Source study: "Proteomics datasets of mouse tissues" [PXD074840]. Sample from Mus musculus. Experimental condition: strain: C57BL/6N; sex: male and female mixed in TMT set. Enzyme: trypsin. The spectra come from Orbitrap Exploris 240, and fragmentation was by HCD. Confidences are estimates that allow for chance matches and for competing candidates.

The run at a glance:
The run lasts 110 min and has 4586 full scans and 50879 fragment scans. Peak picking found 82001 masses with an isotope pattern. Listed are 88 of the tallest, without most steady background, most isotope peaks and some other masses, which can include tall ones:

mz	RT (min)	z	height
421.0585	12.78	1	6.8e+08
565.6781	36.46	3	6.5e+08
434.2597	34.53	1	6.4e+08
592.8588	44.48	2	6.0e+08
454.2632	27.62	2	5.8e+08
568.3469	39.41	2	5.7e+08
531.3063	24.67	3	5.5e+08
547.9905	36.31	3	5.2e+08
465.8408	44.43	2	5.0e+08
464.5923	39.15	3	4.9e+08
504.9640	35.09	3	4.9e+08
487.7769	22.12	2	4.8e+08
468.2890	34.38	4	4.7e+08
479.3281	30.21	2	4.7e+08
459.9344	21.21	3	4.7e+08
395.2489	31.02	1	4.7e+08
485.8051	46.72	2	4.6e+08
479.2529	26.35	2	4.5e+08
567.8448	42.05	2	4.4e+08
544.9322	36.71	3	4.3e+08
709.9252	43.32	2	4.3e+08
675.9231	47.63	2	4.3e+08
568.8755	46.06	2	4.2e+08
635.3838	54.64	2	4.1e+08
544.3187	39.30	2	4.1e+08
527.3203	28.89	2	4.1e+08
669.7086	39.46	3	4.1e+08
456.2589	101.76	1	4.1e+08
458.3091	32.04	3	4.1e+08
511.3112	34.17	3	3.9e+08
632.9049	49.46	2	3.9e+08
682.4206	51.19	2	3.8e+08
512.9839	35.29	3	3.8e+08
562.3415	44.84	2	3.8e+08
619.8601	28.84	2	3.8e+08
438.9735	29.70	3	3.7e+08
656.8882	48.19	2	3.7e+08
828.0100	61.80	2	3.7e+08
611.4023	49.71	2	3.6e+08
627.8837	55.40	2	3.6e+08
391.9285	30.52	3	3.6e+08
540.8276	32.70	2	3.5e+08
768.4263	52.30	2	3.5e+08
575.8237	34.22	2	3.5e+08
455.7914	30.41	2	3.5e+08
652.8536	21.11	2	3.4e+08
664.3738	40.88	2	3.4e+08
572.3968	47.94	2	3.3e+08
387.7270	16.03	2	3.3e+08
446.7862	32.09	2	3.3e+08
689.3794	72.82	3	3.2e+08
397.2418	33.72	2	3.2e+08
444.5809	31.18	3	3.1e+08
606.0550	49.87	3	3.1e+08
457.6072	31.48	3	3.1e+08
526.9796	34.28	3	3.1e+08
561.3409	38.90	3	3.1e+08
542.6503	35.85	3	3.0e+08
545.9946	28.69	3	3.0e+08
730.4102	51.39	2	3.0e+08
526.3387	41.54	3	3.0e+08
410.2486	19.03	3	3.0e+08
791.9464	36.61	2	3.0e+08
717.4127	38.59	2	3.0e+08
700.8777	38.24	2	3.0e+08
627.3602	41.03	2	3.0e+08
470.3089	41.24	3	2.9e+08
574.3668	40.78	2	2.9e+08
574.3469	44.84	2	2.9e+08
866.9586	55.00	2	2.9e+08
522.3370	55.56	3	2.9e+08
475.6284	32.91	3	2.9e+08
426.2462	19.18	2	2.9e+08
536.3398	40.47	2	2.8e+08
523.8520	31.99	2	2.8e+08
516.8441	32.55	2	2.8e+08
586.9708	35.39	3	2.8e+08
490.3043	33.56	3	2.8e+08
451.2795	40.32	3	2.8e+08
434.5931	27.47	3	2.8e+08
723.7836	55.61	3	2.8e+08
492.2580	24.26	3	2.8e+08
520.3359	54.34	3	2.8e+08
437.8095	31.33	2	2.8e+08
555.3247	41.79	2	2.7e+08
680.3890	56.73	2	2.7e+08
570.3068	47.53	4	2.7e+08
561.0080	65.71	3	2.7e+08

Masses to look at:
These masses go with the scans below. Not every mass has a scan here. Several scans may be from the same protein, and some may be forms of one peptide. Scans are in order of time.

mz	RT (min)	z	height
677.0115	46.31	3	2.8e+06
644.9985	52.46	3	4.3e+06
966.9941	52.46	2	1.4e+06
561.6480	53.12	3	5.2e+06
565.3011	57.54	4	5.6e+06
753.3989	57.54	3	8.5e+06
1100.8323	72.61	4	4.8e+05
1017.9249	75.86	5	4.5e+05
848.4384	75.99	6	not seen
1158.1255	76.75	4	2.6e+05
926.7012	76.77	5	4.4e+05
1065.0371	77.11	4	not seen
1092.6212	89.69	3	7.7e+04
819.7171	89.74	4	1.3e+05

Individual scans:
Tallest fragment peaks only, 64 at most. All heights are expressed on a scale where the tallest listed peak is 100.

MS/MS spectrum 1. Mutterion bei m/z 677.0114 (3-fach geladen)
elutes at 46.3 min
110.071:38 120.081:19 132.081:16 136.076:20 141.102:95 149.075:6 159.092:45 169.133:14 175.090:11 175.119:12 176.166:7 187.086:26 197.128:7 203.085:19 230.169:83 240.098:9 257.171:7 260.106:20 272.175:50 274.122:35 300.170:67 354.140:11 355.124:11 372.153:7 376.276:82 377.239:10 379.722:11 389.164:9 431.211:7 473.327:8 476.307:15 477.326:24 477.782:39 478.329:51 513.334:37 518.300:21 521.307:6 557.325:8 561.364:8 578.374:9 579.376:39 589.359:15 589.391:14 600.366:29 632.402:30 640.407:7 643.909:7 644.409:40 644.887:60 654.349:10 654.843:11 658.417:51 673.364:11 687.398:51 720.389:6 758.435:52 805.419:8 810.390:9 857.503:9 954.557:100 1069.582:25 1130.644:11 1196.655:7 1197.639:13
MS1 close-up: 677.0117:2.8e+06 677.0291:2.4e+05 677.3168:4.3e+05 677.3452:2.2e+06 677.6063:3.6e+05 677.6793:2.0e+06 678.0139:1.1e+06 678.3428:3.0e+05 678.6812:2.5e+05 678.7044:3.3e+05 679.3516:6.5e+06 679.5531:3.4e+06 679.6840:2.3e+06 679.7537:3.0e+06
Sequences that fit:
  LWMAAMQQDPVASSHK(+229.16) - very strong, 99%
Annotated peaks: y1+ 376.276, y2+ 513.334, y2++ 257.171, y3+ 600.366, y4+ 687.398, y5+ 758.435, y5++ 379.722, y6+ 857.503, y7+ 954.557, y7++ 477.782, y8+ 1069.582, y9+ 1197.639, b2+ 300.170, b3+ 431.211, y10-H2O++ 654.349, y10-NH3++ 654.843, a2+ 272.175, int(PV-CO) 169.133, int(MA-CO) 175.090, int(PV) 197.128, int(MA) 203.085, int(MQ) 260.106, int(MAA) 274.122, int(QQD) 372.153, int(WMA) 389.164, Imm-H 110.071, Imm-W 159.092, intact tag 230.169

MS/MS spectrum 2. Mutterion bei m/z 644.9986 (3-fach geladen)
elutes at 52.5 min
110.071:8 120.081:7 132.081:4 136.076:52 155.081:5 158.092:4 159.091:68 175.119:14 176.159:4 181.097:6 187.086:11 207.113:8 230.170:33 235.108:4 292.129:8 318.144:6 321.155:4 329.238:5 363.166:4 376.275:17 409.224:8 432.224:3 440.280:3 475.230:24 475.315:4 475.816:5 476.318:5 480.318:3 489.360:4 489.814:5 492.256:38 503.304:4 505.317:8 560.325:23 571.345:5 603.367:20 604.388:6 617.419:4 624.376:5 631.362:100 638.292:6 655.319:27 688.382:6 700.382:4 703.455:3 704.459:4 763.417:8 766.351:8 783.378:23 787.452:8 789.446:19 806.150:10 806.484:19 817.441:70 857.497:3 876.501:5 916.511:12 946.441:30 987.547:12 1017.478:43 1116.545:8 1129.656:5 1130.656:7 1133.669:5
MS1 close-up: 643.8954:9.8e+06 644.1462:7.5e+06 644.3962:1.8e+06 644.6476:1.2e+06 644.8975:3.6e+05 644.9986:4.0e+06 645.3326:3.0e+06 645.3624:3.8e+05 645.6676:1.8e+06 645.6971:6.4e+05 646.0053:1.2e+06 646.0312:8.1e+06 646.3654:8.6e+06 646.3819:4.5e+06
Sequences that fit:
  (+229.16)-VSSGAWVAYQYPGYR - very strong, 99%
Annotated peaks: y1+ 175.119, y4+ 492.256, y5+ 655.319, y6+ 783.378, y7+ 946.441, y8+ 1017.478, y9+ 1116.545, b1+ 329.238, b3+ 503.304, b4+ 560.325, b5+ 631.362, b6+ 817.441, b7+ 916.511, b8+ 987.547, y1-NH3+ 158.092, y2-NH3+ 321.155, y4-NH3+ 475.230, y5-NH3+ 638.292, y6-NH3+ 766.351, a5+ 603.367, a6+ 789.446, int(PG) 155.081, int(AY-CO) 207.113, int(AY) 235.108, int(YQ) 292.129, int(YPG) 318.144, int(AYQ) 363.166, Imm-Y 136.076, Imm-W 159.091, intact tag 230.170

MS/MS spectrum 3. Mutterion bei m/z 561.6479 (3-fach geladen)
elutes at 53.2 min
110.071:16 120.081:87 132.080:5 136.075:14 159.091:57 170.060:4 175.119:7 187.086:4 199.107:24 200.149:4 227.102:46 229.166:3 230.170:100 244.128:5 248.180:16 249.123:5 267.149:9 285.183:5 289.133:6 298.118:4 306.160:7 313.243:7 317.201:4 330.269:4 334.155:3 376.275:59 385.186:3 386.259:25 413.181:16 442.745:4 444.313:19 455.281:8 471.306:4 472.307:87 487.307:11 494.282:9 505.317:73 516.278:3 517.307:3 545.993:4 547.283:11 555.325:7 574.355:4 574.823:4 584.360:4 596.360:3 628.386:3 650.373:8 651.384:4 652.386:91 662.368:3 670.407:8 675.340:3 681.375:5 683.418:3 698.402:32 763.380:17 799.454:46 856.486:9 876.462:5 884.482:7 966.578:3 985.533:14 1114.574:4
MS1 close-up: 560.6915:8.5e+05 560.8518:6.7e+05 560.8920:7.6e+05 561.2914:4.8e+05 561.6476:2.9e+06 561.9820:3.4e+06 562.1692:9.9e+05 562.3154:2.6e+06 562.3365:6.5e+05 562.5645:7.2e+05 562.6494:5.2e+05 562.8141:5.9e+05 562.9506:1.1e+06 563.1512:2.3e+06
Sequences that fit:
  NK(+229.16)PEWFFEK(+229.16) - very strong, 99%
Annotated peaks: y1+ 376.275, y2+ 505.317, y3+ 652.386, y4+ 799.454, y5+ 985.533, y6+ 1114.574, b2+ 472.307, b3++ 285.183, b4+ 698.402, b5+ 884.482, b5++ 442.745, b6++ 516.278, y2-H2O+ 487.307, b2-NH3+ 455.281, b4-NH3+ 681.375, a2+ 444.313, a4+ 670.407, a5+ 856.486, int(PE-CO) 199.107, int(PE) 227.102, int(WF-CO) 306.160, int(WF) 334.155, int(PEW) 413.181, int(K(+229.16)PE) 584.360, Imm-F 120.081, Imm-W 159.091, intact tag 230.170

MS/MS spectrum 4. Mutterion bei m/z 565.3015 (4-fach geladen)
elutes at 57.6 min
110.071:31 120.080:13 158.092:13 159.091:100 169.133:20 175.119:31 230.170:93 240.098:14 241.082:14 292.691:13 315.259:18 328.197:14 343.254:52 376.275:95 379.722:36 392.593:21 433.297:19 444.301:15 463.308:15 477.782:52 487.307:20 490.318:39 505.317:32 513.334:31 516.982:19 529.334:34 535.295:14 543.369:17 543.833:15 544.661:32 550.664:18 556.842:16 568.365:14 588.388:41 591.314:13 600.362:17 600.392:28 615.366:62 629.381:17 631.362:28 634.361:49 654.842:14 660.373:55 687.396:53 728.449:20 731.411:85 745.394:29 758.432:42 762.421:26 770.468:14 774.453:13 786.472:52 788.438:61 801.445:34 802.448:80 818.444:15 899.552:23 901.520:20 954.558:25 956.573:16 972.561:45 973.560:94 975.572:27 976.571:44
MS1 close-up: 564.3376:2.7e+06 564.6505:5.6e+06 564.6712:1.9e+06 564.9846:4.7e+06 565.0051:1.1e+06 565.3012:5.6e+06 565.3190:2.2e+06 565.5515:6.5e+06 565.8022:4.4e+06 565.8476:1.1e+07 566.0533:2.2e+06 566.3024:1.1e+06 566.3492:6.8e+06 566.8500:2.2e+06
Against scan 1, this peptide measures about 229.16 Da heavier. Recurring here: that scan's y1+, y2+, y3+, y4+, y5+, y5++, y7+ and y7++. Shifted by that mass: scan 1's b2+ to 529.334, b3+ to 660.373.
Sequences that fit:
  (+229.16)-LWMAAMQQDPVASSHK(+229.16) - very strong, 99%
Annotated peaks: y1+ 376.275, y2+ 513.334, y3+ 600.362, y4+ 687.396, y5+ 758.432, y5++ 379.722, y7+ 954.558, y7++ 477.782, y8++ 535.295, b1+ 343.254, b2+ 529.334, b3+ 660.373, b4+ 731.411, b5+ 802.448, y10-NH3++ 654.842, a1+ 315.259, a5+ 774.453, Imm-H 110.071, Imm-W 159.091, intact tag 230.170
Further peaks fit a co-eluting peptide: (+229.16)-LTVGWLGR (2+, m/z 565.85): y1+ 175.119, b2+ 444.301, b3+ 543.369, b4+ 600.392, b5+ 786.472, y7+ 788.438, b6+ 899.552, b7+ 956.573

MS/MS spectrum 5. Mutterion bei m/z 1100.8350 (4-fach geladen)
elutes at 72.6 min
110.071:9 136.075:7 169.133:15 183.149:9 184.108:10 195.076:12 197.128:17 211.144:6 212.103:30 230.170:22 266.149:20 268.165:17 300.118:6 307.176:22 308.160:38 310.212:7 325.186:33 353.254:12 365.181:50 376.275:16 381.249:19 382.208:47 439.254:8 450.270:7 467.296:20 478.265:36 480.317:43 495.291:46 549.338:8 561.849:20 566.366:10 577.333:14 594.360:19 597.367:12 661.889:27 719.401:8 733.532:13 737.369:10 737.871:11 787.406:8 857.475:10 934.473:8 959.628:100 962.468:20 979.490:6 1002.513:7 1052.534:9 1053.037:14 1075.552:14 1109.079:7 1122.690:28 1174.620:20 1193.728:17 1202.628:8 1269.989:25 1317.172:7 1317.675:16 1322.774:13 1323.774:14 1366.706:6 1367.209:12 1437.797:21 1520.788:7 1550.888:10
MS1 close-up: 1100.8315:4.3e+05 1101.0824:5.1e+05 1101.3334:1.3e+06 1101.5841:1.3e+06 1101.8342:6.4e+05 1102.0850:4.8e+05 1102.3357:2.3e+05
Sequences that fit:
  NPLGLVPVLENSQGHLVTESVITC(+57.02)EYLDEAYPEK(+229.16)K(+229.16) - very strong, 99%
Annotated peaks: y1+ 376.275, y2+ 733.532, y4+ 959.628, y4++ 480.317, y5+ 1122.690, y5++ 561.849, y6+ 1193.728, y6++ 597.367, y7+ 1322.774, y7++ 661.889, y8+ 1437.797, y8++ 719.401, y9+ 1550.888, y10++ 857.475, y13++ 1052.534, y14++ 1109.079, y18++ 1317.172, y19++ 1366.706, b2+ 212.103, b3+ 325.186, b4+ 382.208, b5+ 495.291, b6+ 594.360, b2-NH3+ 195.076, b3-H2O+ 307.176, b3-NH3+ 308.160, b4-NH3+ 365.181, b5-NH3+ 478.265, b6-NH3+ 577.333, a2+ 184.108, a5+ 467.296, a6+ 566.366, int(VP-CO) 169.133, int(PL-CO) 183.149, int(VP) 197.128, int(PL) 211.144, int(PLG) 268.165, int(LVP) 310.212, int(PLGL) 381.249, int(PVLE) 439.254, Imm-H 110.071, Imm-Y 136.075, intact tag 230.170, y13++ isotope 1053.037, y18++ isotope 1317.675, y7+ isotope 1323.774, y19++ isotope 1367.209

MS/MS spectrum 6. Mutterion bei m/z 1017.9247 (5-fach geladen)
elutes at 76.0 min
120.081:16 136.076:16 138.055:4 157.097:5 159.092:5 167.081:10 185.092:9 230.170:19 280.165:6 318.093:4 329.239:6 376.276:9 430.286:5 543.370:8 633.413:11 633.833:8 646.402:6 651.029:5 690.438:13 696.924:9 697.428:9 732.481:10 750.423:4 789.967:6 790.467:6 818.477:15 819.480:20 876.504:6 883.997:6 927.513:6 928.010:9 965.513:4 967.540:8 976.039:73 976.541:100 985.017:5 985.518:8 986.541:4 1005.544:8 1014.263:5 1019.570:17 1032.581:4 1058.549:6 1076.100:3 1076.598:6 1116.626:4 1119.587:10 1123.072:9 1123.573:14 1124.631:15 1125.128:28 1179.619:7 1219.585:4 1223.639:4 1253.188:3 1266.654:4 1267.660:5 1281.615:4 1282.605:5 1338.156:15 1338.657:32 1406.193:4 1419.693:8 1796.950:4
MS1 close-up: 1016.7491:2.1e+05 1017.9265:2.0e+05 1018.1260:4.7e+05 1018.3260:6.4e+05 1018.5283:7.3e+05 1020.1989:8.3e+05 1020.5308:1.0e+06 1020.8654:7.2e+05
Sequences that fit:
  (+229.16)-VTLFEGENFQGC(+57.02)K(+229.16)FELSDDYPSLPSMGWTSK(+229.16)DVGSLK(+229.16) - very strong, 99%
Annotated peaks: y1+ 376.276, y4+ 633.413, y5+ 732.481, y8++ 646.402, y9++ 696.924, y10++ 789.967, y11++ 818.477, y12++ 883.997, y13++ 927.513, y14++ 976.039, y14+++ 651.029, y15++ 1032.581, y16++ 1076.100, y17++ 1124.631, b1+ 329.239, b2+ 430.286, b3+ 543.370, b4+ 690.438, b5+ 819.480, b6+ 876.504, b7+ 1005.544, b8+ 1119.587, b9+ 1266.654, b13++ 985.017, b14++ 1058.549, b15++ 1123.072, b16++ 1179.619, b19++ 1338.156, b20++ 1419.693, int(VG) 157.097, int(PS-H2O) 167.081, int(PS) 185.092, int(SDD) 318.093, Imm-F 120.081, Imm-Y 136.076, Imm-W 159.092, intact tag 230.170, y9++ isotope 697.428, y10++ isotope 790.467, y13++ isotope 928.010, y14++ isotope 976.541, b13++ isotope 985.518, y16++ isotope 1076.598, b15++ isotope 1123.573, y17++ isotope 1125.128, b9+ isotope 1267.660, b19++ isotope 1338.657

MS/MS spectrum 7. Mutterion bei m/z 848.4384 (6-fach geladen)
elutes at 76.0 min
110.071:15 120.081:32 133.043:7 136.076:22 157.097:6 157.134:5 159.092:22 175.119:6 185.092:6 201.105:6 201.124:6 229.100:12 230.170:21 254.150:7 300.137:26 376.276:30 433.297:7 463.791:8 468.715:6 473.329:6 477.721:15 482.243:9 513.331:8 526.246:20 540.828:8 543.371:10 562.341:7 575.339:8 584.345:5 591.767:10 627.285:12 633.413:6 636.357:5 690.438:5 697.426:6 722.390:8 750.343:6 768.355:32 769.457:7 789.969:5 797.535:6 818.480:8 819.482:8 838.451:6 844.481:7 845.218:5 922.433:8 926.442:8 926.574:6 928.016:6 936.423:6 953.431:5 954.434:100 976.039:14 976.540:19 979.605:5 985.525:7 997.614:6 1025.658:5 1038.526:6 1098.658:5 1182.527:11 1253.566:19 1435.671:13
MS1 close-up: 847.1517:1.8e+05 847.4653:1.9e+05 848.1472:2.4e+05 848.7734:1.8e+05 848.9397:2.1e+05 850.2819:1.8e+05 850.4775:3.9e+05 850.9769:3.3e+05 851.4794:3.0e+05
Same neutral mass as scan 6, at another charge and at about the same time. Shared peaks include that scan's b3+, b4+, b5+, y1+, y4+, y10++, y11++ and y14++.
Sequences that fit:
  (+229.16)-VTLFEGENFQGC(+57.02)K(+229.16)FELSDDYPSLPSMGWTSK(+229.16)DVGSLK(+229.16) - weak, 60%
Annotated peaks: y1+ 376.276, y4+ 633.413, y10++ 789.969, y11++ 818.480, y14++ 976.039, b3+ 543.371, b4+ 690.438, b5+ 819.482, int(GC(+57.02)K(+229.16)F) 722.390, Imm-F 120.081, Imm-C(cam) 133.043, Imm-Y 136.076, Imm-W 159.092, intact tag 230.170, y14++ isotope 976.540

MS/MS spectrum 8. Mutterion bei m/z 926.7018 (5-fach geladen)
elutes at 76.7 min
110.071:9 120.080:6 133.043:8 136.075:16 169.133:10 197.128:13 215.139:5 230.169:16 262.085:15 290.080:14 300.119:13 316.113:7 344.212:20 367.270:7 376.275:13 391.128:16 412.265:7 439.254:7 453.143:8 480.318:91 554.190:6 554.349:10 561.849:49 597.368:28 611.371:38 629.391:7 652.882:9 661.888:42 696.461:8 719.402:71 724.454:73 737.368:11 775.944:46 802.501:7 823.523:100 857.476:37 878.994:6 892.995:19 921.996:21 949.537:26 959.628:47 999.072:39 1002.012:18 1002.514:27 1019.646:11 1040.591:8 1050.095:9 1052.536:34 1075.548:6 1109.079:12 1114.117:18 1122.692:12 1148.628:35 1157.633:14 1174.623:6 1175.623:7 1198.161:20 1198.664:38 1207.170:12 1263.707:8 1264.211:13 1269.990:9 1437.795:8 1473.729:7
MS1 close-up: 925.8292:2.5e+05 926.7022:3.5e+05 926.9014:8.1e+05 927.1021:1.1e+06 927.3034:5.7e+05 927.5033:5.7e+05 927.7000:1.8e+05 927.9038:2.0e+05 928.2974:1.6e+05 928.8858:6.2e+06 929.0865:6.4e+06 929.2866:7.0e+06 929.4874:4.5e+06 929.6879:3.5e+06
Relative to scan 5, the neutral mass is about 229.16 Da heavier. Recurring here: scan 5's y5++, y6++, y7++, y8+, y8++, y10++, y13++ and y14++. Shifted by that mass: scan 5's b3+ to 554.349, b4+ to 611.371, b5+ to 724.454, b6+ to 823.523.
Sequences that fit:
  (+229.16)-NPLGLVPVLENSQGHLVTESVITC(+57.02)EYLDEAYPEK(+229.16)K(+229.16) - very strong, 99%
Annotated peaks: y1+ 376.275, y2++ 367.270, y4+ 959.628, y4++ 480.318, y5+ 1122.692, y5++ 561.849, y6++ 597.368, y7++ 661.888, y8+ 1437.795, y8++ 719.402, y9++ 775.944, y10++ 857.476, y11++ 921.996, y12++ 1002.012, y13++ 1052.536, y14++ 1109.079, b1+ 344.212, b3+ 554.349, b4+ 611.371, b5+ 724.454, b6+ 823.523, b8+ 1019.646, b15++ 892.995, b16++ 949.537, b17++ 999.072, b19++ 1114.117, b20++ 1157.633, b21++ 1207.170, b22++ 1263.707, y7-H2O++ 652.882, b18-H2O++ 1040.591, b20-H2O++ 1148.628, b21-H2O++ 1198.161, b21-NH3++ 1198.664, a5+ 696.461, int(VP-CO) 169.133, int(VP) 197.128, int(IT) 215.139, int(TC(+57.02)) 262.085, int(C(+57.02)E) 290.080, int(DEA) 316.113, int(TC(+57.02)E) 391.128, int(PVLE) 439.254, int(C(+57.02)EY) 453.143, int(TC(+57.02)EY) 554.190, Imm-H 110.071, Imm-C(cam) 133.043, Imm-Y 136.075, intact tag 230.169, y12++ isotope 1002.514, b22++ isotope 1264.211

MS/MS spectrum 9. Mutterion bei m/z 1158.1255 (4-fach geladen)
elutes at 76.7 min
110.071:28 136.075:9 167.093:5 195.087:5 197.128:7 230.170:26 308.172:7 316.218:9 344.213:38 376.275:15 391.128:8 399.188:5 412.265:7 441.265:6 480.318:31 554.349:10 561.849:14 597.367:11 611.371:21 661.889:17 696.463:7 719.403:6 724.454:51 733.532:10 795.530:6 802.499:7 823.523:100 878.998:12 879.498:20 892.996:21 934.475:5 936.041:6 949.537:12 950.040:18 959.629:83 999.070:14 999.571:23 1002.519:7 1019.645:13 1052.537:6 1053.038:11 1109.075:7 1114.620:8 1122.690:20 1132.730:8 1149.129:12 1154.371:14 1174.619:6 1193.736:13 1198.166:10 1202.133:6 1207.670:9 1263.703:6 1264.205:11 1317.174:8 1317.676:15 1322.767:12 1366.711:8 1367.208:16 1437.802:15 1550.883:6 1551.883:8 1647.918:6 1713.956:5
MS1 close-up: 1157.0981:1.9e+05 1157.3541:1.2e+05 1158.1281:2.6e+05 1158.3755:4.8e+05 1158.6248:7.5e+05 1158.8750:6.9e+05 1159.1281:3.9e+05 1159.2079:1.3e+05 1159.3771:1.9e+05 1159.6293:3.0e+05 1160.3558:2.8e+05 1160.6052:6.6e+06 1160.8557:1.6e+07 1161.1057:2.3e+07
Same neutral mass as scan 8, at another charge and at about the same time. The peaks in common include scan 8's y5+, y5++, y6++, y7++, y8+, y8++, y13++ and y14++.
Sequences that fit:
  (+229.16)-NPLGLVPVLENSQGHLVTESVITC(+57.02)EYLDEAYPEK(+229.16)K(+229.16) - very strong, 99%
Annotated peaks: y1+ 376.275, y2+ 733.532, y4+ 959.629, y4++ 480.318, y5+ 1122.690, y5++ 561.849, y6+ 1193.736, y6++ 597.367, y7+ 1322.767, y7++ 661.889, y8+ 1437.802, y8++ 719.403, y9+ 1550.883, y10+ 1713.956, y13++ 1052.537, y14++ 1109.075, y16++ 1202.133, y18++ 1317.174, y19++ 1366.711, b1+ 344.213, b2+ 441.265, b3+ 554.349, b4+ 611.371, b5+ 724.454, b6+ 823.523, b8+ 1019.645, b9+ 1132.730, b14+ 1647.918, b15++ 892.996, b16++ 949.537, b17++ 999.070, b22++ 1263.703, b20-NH3++ 1149.129, b21-H2O++ 1198.166, a1+ 316.218, a5+ 696.463, a6+ 795.530, int(GH-CO) 167.093, int(GH) 195.087, int(VP) 197.128, int(GHL) 308.172, int(TC(+57.02)E) 391.128, Imm-H 110.071, Imm-Y 136.075, intact tag 230.170, b16++ isotope 950.040, b17++ isotope 999.571, y13++ isotope 1053.038, b22++ isotope 1264.205, y18++ isotope 1317.676, y19++ isotope 1367.208, y9+ isotope 1551.883

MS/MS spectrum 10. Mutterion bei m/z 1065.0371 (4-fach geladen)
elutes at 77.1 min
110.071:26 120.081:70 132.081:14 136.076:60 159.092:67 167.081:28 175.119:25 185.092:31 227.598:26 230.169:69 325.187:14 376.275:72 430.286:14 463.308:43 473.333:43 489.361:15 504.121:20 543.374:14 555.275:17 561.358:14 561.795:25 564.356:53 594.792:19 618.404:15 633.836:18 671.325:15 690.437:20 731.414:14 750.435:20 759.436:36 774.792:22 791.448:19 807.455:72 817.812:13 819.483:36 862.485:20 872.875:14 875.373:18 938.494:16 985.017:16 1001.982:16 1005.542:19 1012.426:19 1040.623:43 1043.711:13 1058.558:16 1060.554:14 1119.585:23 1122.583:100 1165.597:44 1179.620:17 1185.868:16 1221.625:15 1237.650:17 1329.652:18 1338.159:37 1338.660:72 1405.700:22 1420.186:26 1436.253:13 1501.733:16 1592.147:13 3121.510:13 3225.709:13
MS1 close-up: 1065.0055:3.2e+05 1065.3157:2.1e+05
Against scan 6, the neutral mass is about 828.47 Da lighter. Recurring here: scan 6's b5+, b7+, b8+, b13++, b14++, b16++, b19++ and y1+. Shifted by that mass, divided by the ion's charge: scan 6's y14++ to 561.795 (y8++ here).
Sequences that fit:
  (+229.16)-VTLFEGENFQGC(+57.02)K(+229.16)FELSDDYPSLPSMGWTSK(+229.16) - very strong, 99%
Annotated peaks: y1+ 376.275, y2+ 463.308, y3+ 564.356, y4+ 750.435, y5+ 807.455, y6+ 938.494, y8+ 1122.583, y8++ 561.795, b2+ 430.286, b3+ 543.374, b4+ 690.437, b5+ 819.483, b7+ 1005.542, b8+ 1119.585, b13++ 985.017, b14++ 1058.558, b16++ 1179.620, b19++ 1338.159, y23-NH3+ 3121.510, b19-NH3++ 1329.652, int(PS-H2O) 167.081, int(PS) 185.092, Imm-F 120.081, Imm-Y 136.076, Imm-W 159.092, intact tag 230.169, b19++ isotope 1338.660

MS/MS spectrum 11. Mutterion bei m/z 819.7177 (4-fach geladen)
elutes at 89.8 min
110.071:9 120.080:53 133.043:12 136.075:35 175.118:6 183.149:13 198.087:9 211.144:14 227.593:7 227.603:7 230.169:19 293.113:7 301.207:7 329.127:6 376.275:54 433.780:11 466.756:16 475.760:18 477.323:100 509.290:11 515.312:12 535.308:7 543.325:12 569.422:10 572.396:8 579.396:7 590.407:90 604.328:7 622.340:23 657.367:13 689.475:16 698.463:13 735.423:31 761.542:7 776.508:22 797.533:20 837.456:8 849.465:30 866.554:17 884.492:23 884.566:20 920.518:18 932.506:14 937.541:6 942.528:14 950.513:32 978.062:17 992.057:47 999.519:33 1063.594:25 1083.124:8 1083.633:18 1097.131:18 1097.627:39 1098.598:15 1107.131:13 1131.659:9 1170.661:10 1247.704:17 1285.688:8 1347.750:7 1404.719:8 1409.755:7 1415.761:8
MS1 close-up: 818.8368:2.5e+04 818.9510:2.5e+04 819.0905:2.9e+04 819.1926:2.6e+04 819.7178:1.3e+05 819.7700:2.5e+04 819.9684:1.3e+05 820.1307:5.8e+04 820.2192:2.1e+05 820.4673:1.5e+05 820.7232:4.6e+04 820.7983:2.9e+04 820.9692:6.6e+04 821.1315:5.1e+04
Sequences that fit:
  (+229.16)-AFSSLNTLPEDLRPIVPLFC(+57.02)SVLTK(+229.16) - very strong, 99%
Annotated peaks: y1+ 376.275, y2+ 477.323, y3+ 590.407, y4+ 689.475, y5+ 776.508, y17++ 1107.131, b1+ 301.207, b3+ 535.308, b4+ 622.340, b5+ 735.423, b6+ 849.465, b7+ 950.513, b8+ 1063.594, b11+ 1404.719, b13++ 837.456, b15++ 942.528, b16++ 992.057, b18++ 1097.131, b19++ 1170.661, y3-H2O+ 572.396, b4-H2O+ 604.328, b7-H2O+ 932.506, b21-NH3++ 1285.688, int(LP-CO) 183.149, int(LP) 211.144, Imm-F 120.080, Imm-C(cam) 133.043, intact tag 230.169, b18++ isotope 1097.627

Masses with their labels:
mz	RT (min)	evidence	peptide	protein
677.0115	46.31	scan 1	LWMAAMQQDPVASSHK(+229.16)	Gsto1
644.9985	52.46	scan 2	(+229.16)-VSSGAWVAYQYPGYR	Cryba2
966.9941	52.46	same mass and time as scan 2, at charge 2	(+229.16)-VSSGAWVAYQYPGYR	Cryba2
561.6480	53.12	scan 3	NK(+229.16)PEWFFEK(+229.16)	Gsto1
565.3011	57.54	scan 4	(+229.16)-LWMAAMQQDPVASSHK(+229.16)	Gsto1
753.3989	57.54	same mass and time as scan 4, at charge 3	(+229.16)-LWMAAMQQDPVASSHK(+229.16)	Gsto1
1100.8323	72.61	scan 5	NPLGLVPVLENSQGHLVTESVITC(+57.02)EYLDEAYPEK(+229.16)K(+229.16)	Gsto1
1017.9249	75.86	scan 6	(+229.16)-VTLFEGENFQGC(+57.02)K(+229.16)FELSDDYPSLPSMGWTSK(+229.16)DVGSLK(+229.16)	Cryba2
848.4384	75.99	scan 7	(+229.16)-VTLFEGENFQGC(+57.02)K(+229.16)FELSDDYPSLPSMGWTSK(+229.16)DVGSLK(+229.16) (uncertain)	Cryba2, if the peptide is right
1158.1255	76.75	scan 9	(+229.16)-NPLGLVPVLENSQGHLVTESVITC(+57.02)EYLDEAYPEK(+229.16)K(+229.16)	Gsto1
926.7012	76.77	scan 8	(+229.16)-NPLGLVPVLENSQGHLVTESVITC(+57.02)EYLDEAYPEK(+229.16)K(+229.16)	Gsto1
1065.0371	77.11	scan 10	(+229.16)-VTLFEGENFQGC(+57.02)K(+229.16)FELSDDYPSLPSMGWTSK(+229.16)	Cryba2
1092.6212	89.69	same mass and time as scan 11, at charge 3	(+229.16)-AFSSLNTLPEDLRPIVPLFC(+57.02)SVLTK(+229.16)	Pitrm1
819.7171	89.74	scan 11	(+229.16)-AFSSLNTLPEDLRPIVPLFC(+57.02)SVLTK(+229.16)	Pitrm1

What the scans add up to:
- Scans 1, 3, 4, 5, 8 and 9: 3 peptides of Glutathione S-transferase omega-1 (Gsto1, O09131). These scans cover residues 58-101 and 200-215 of its 240 residues.
- Scans 2, 6 and 10: 3 peptides of Beta-crystallin A2 (Cryba2, Q9JJV1). These scans cover residues 108-159 of its 197 residues. Scan 7 may belong here too.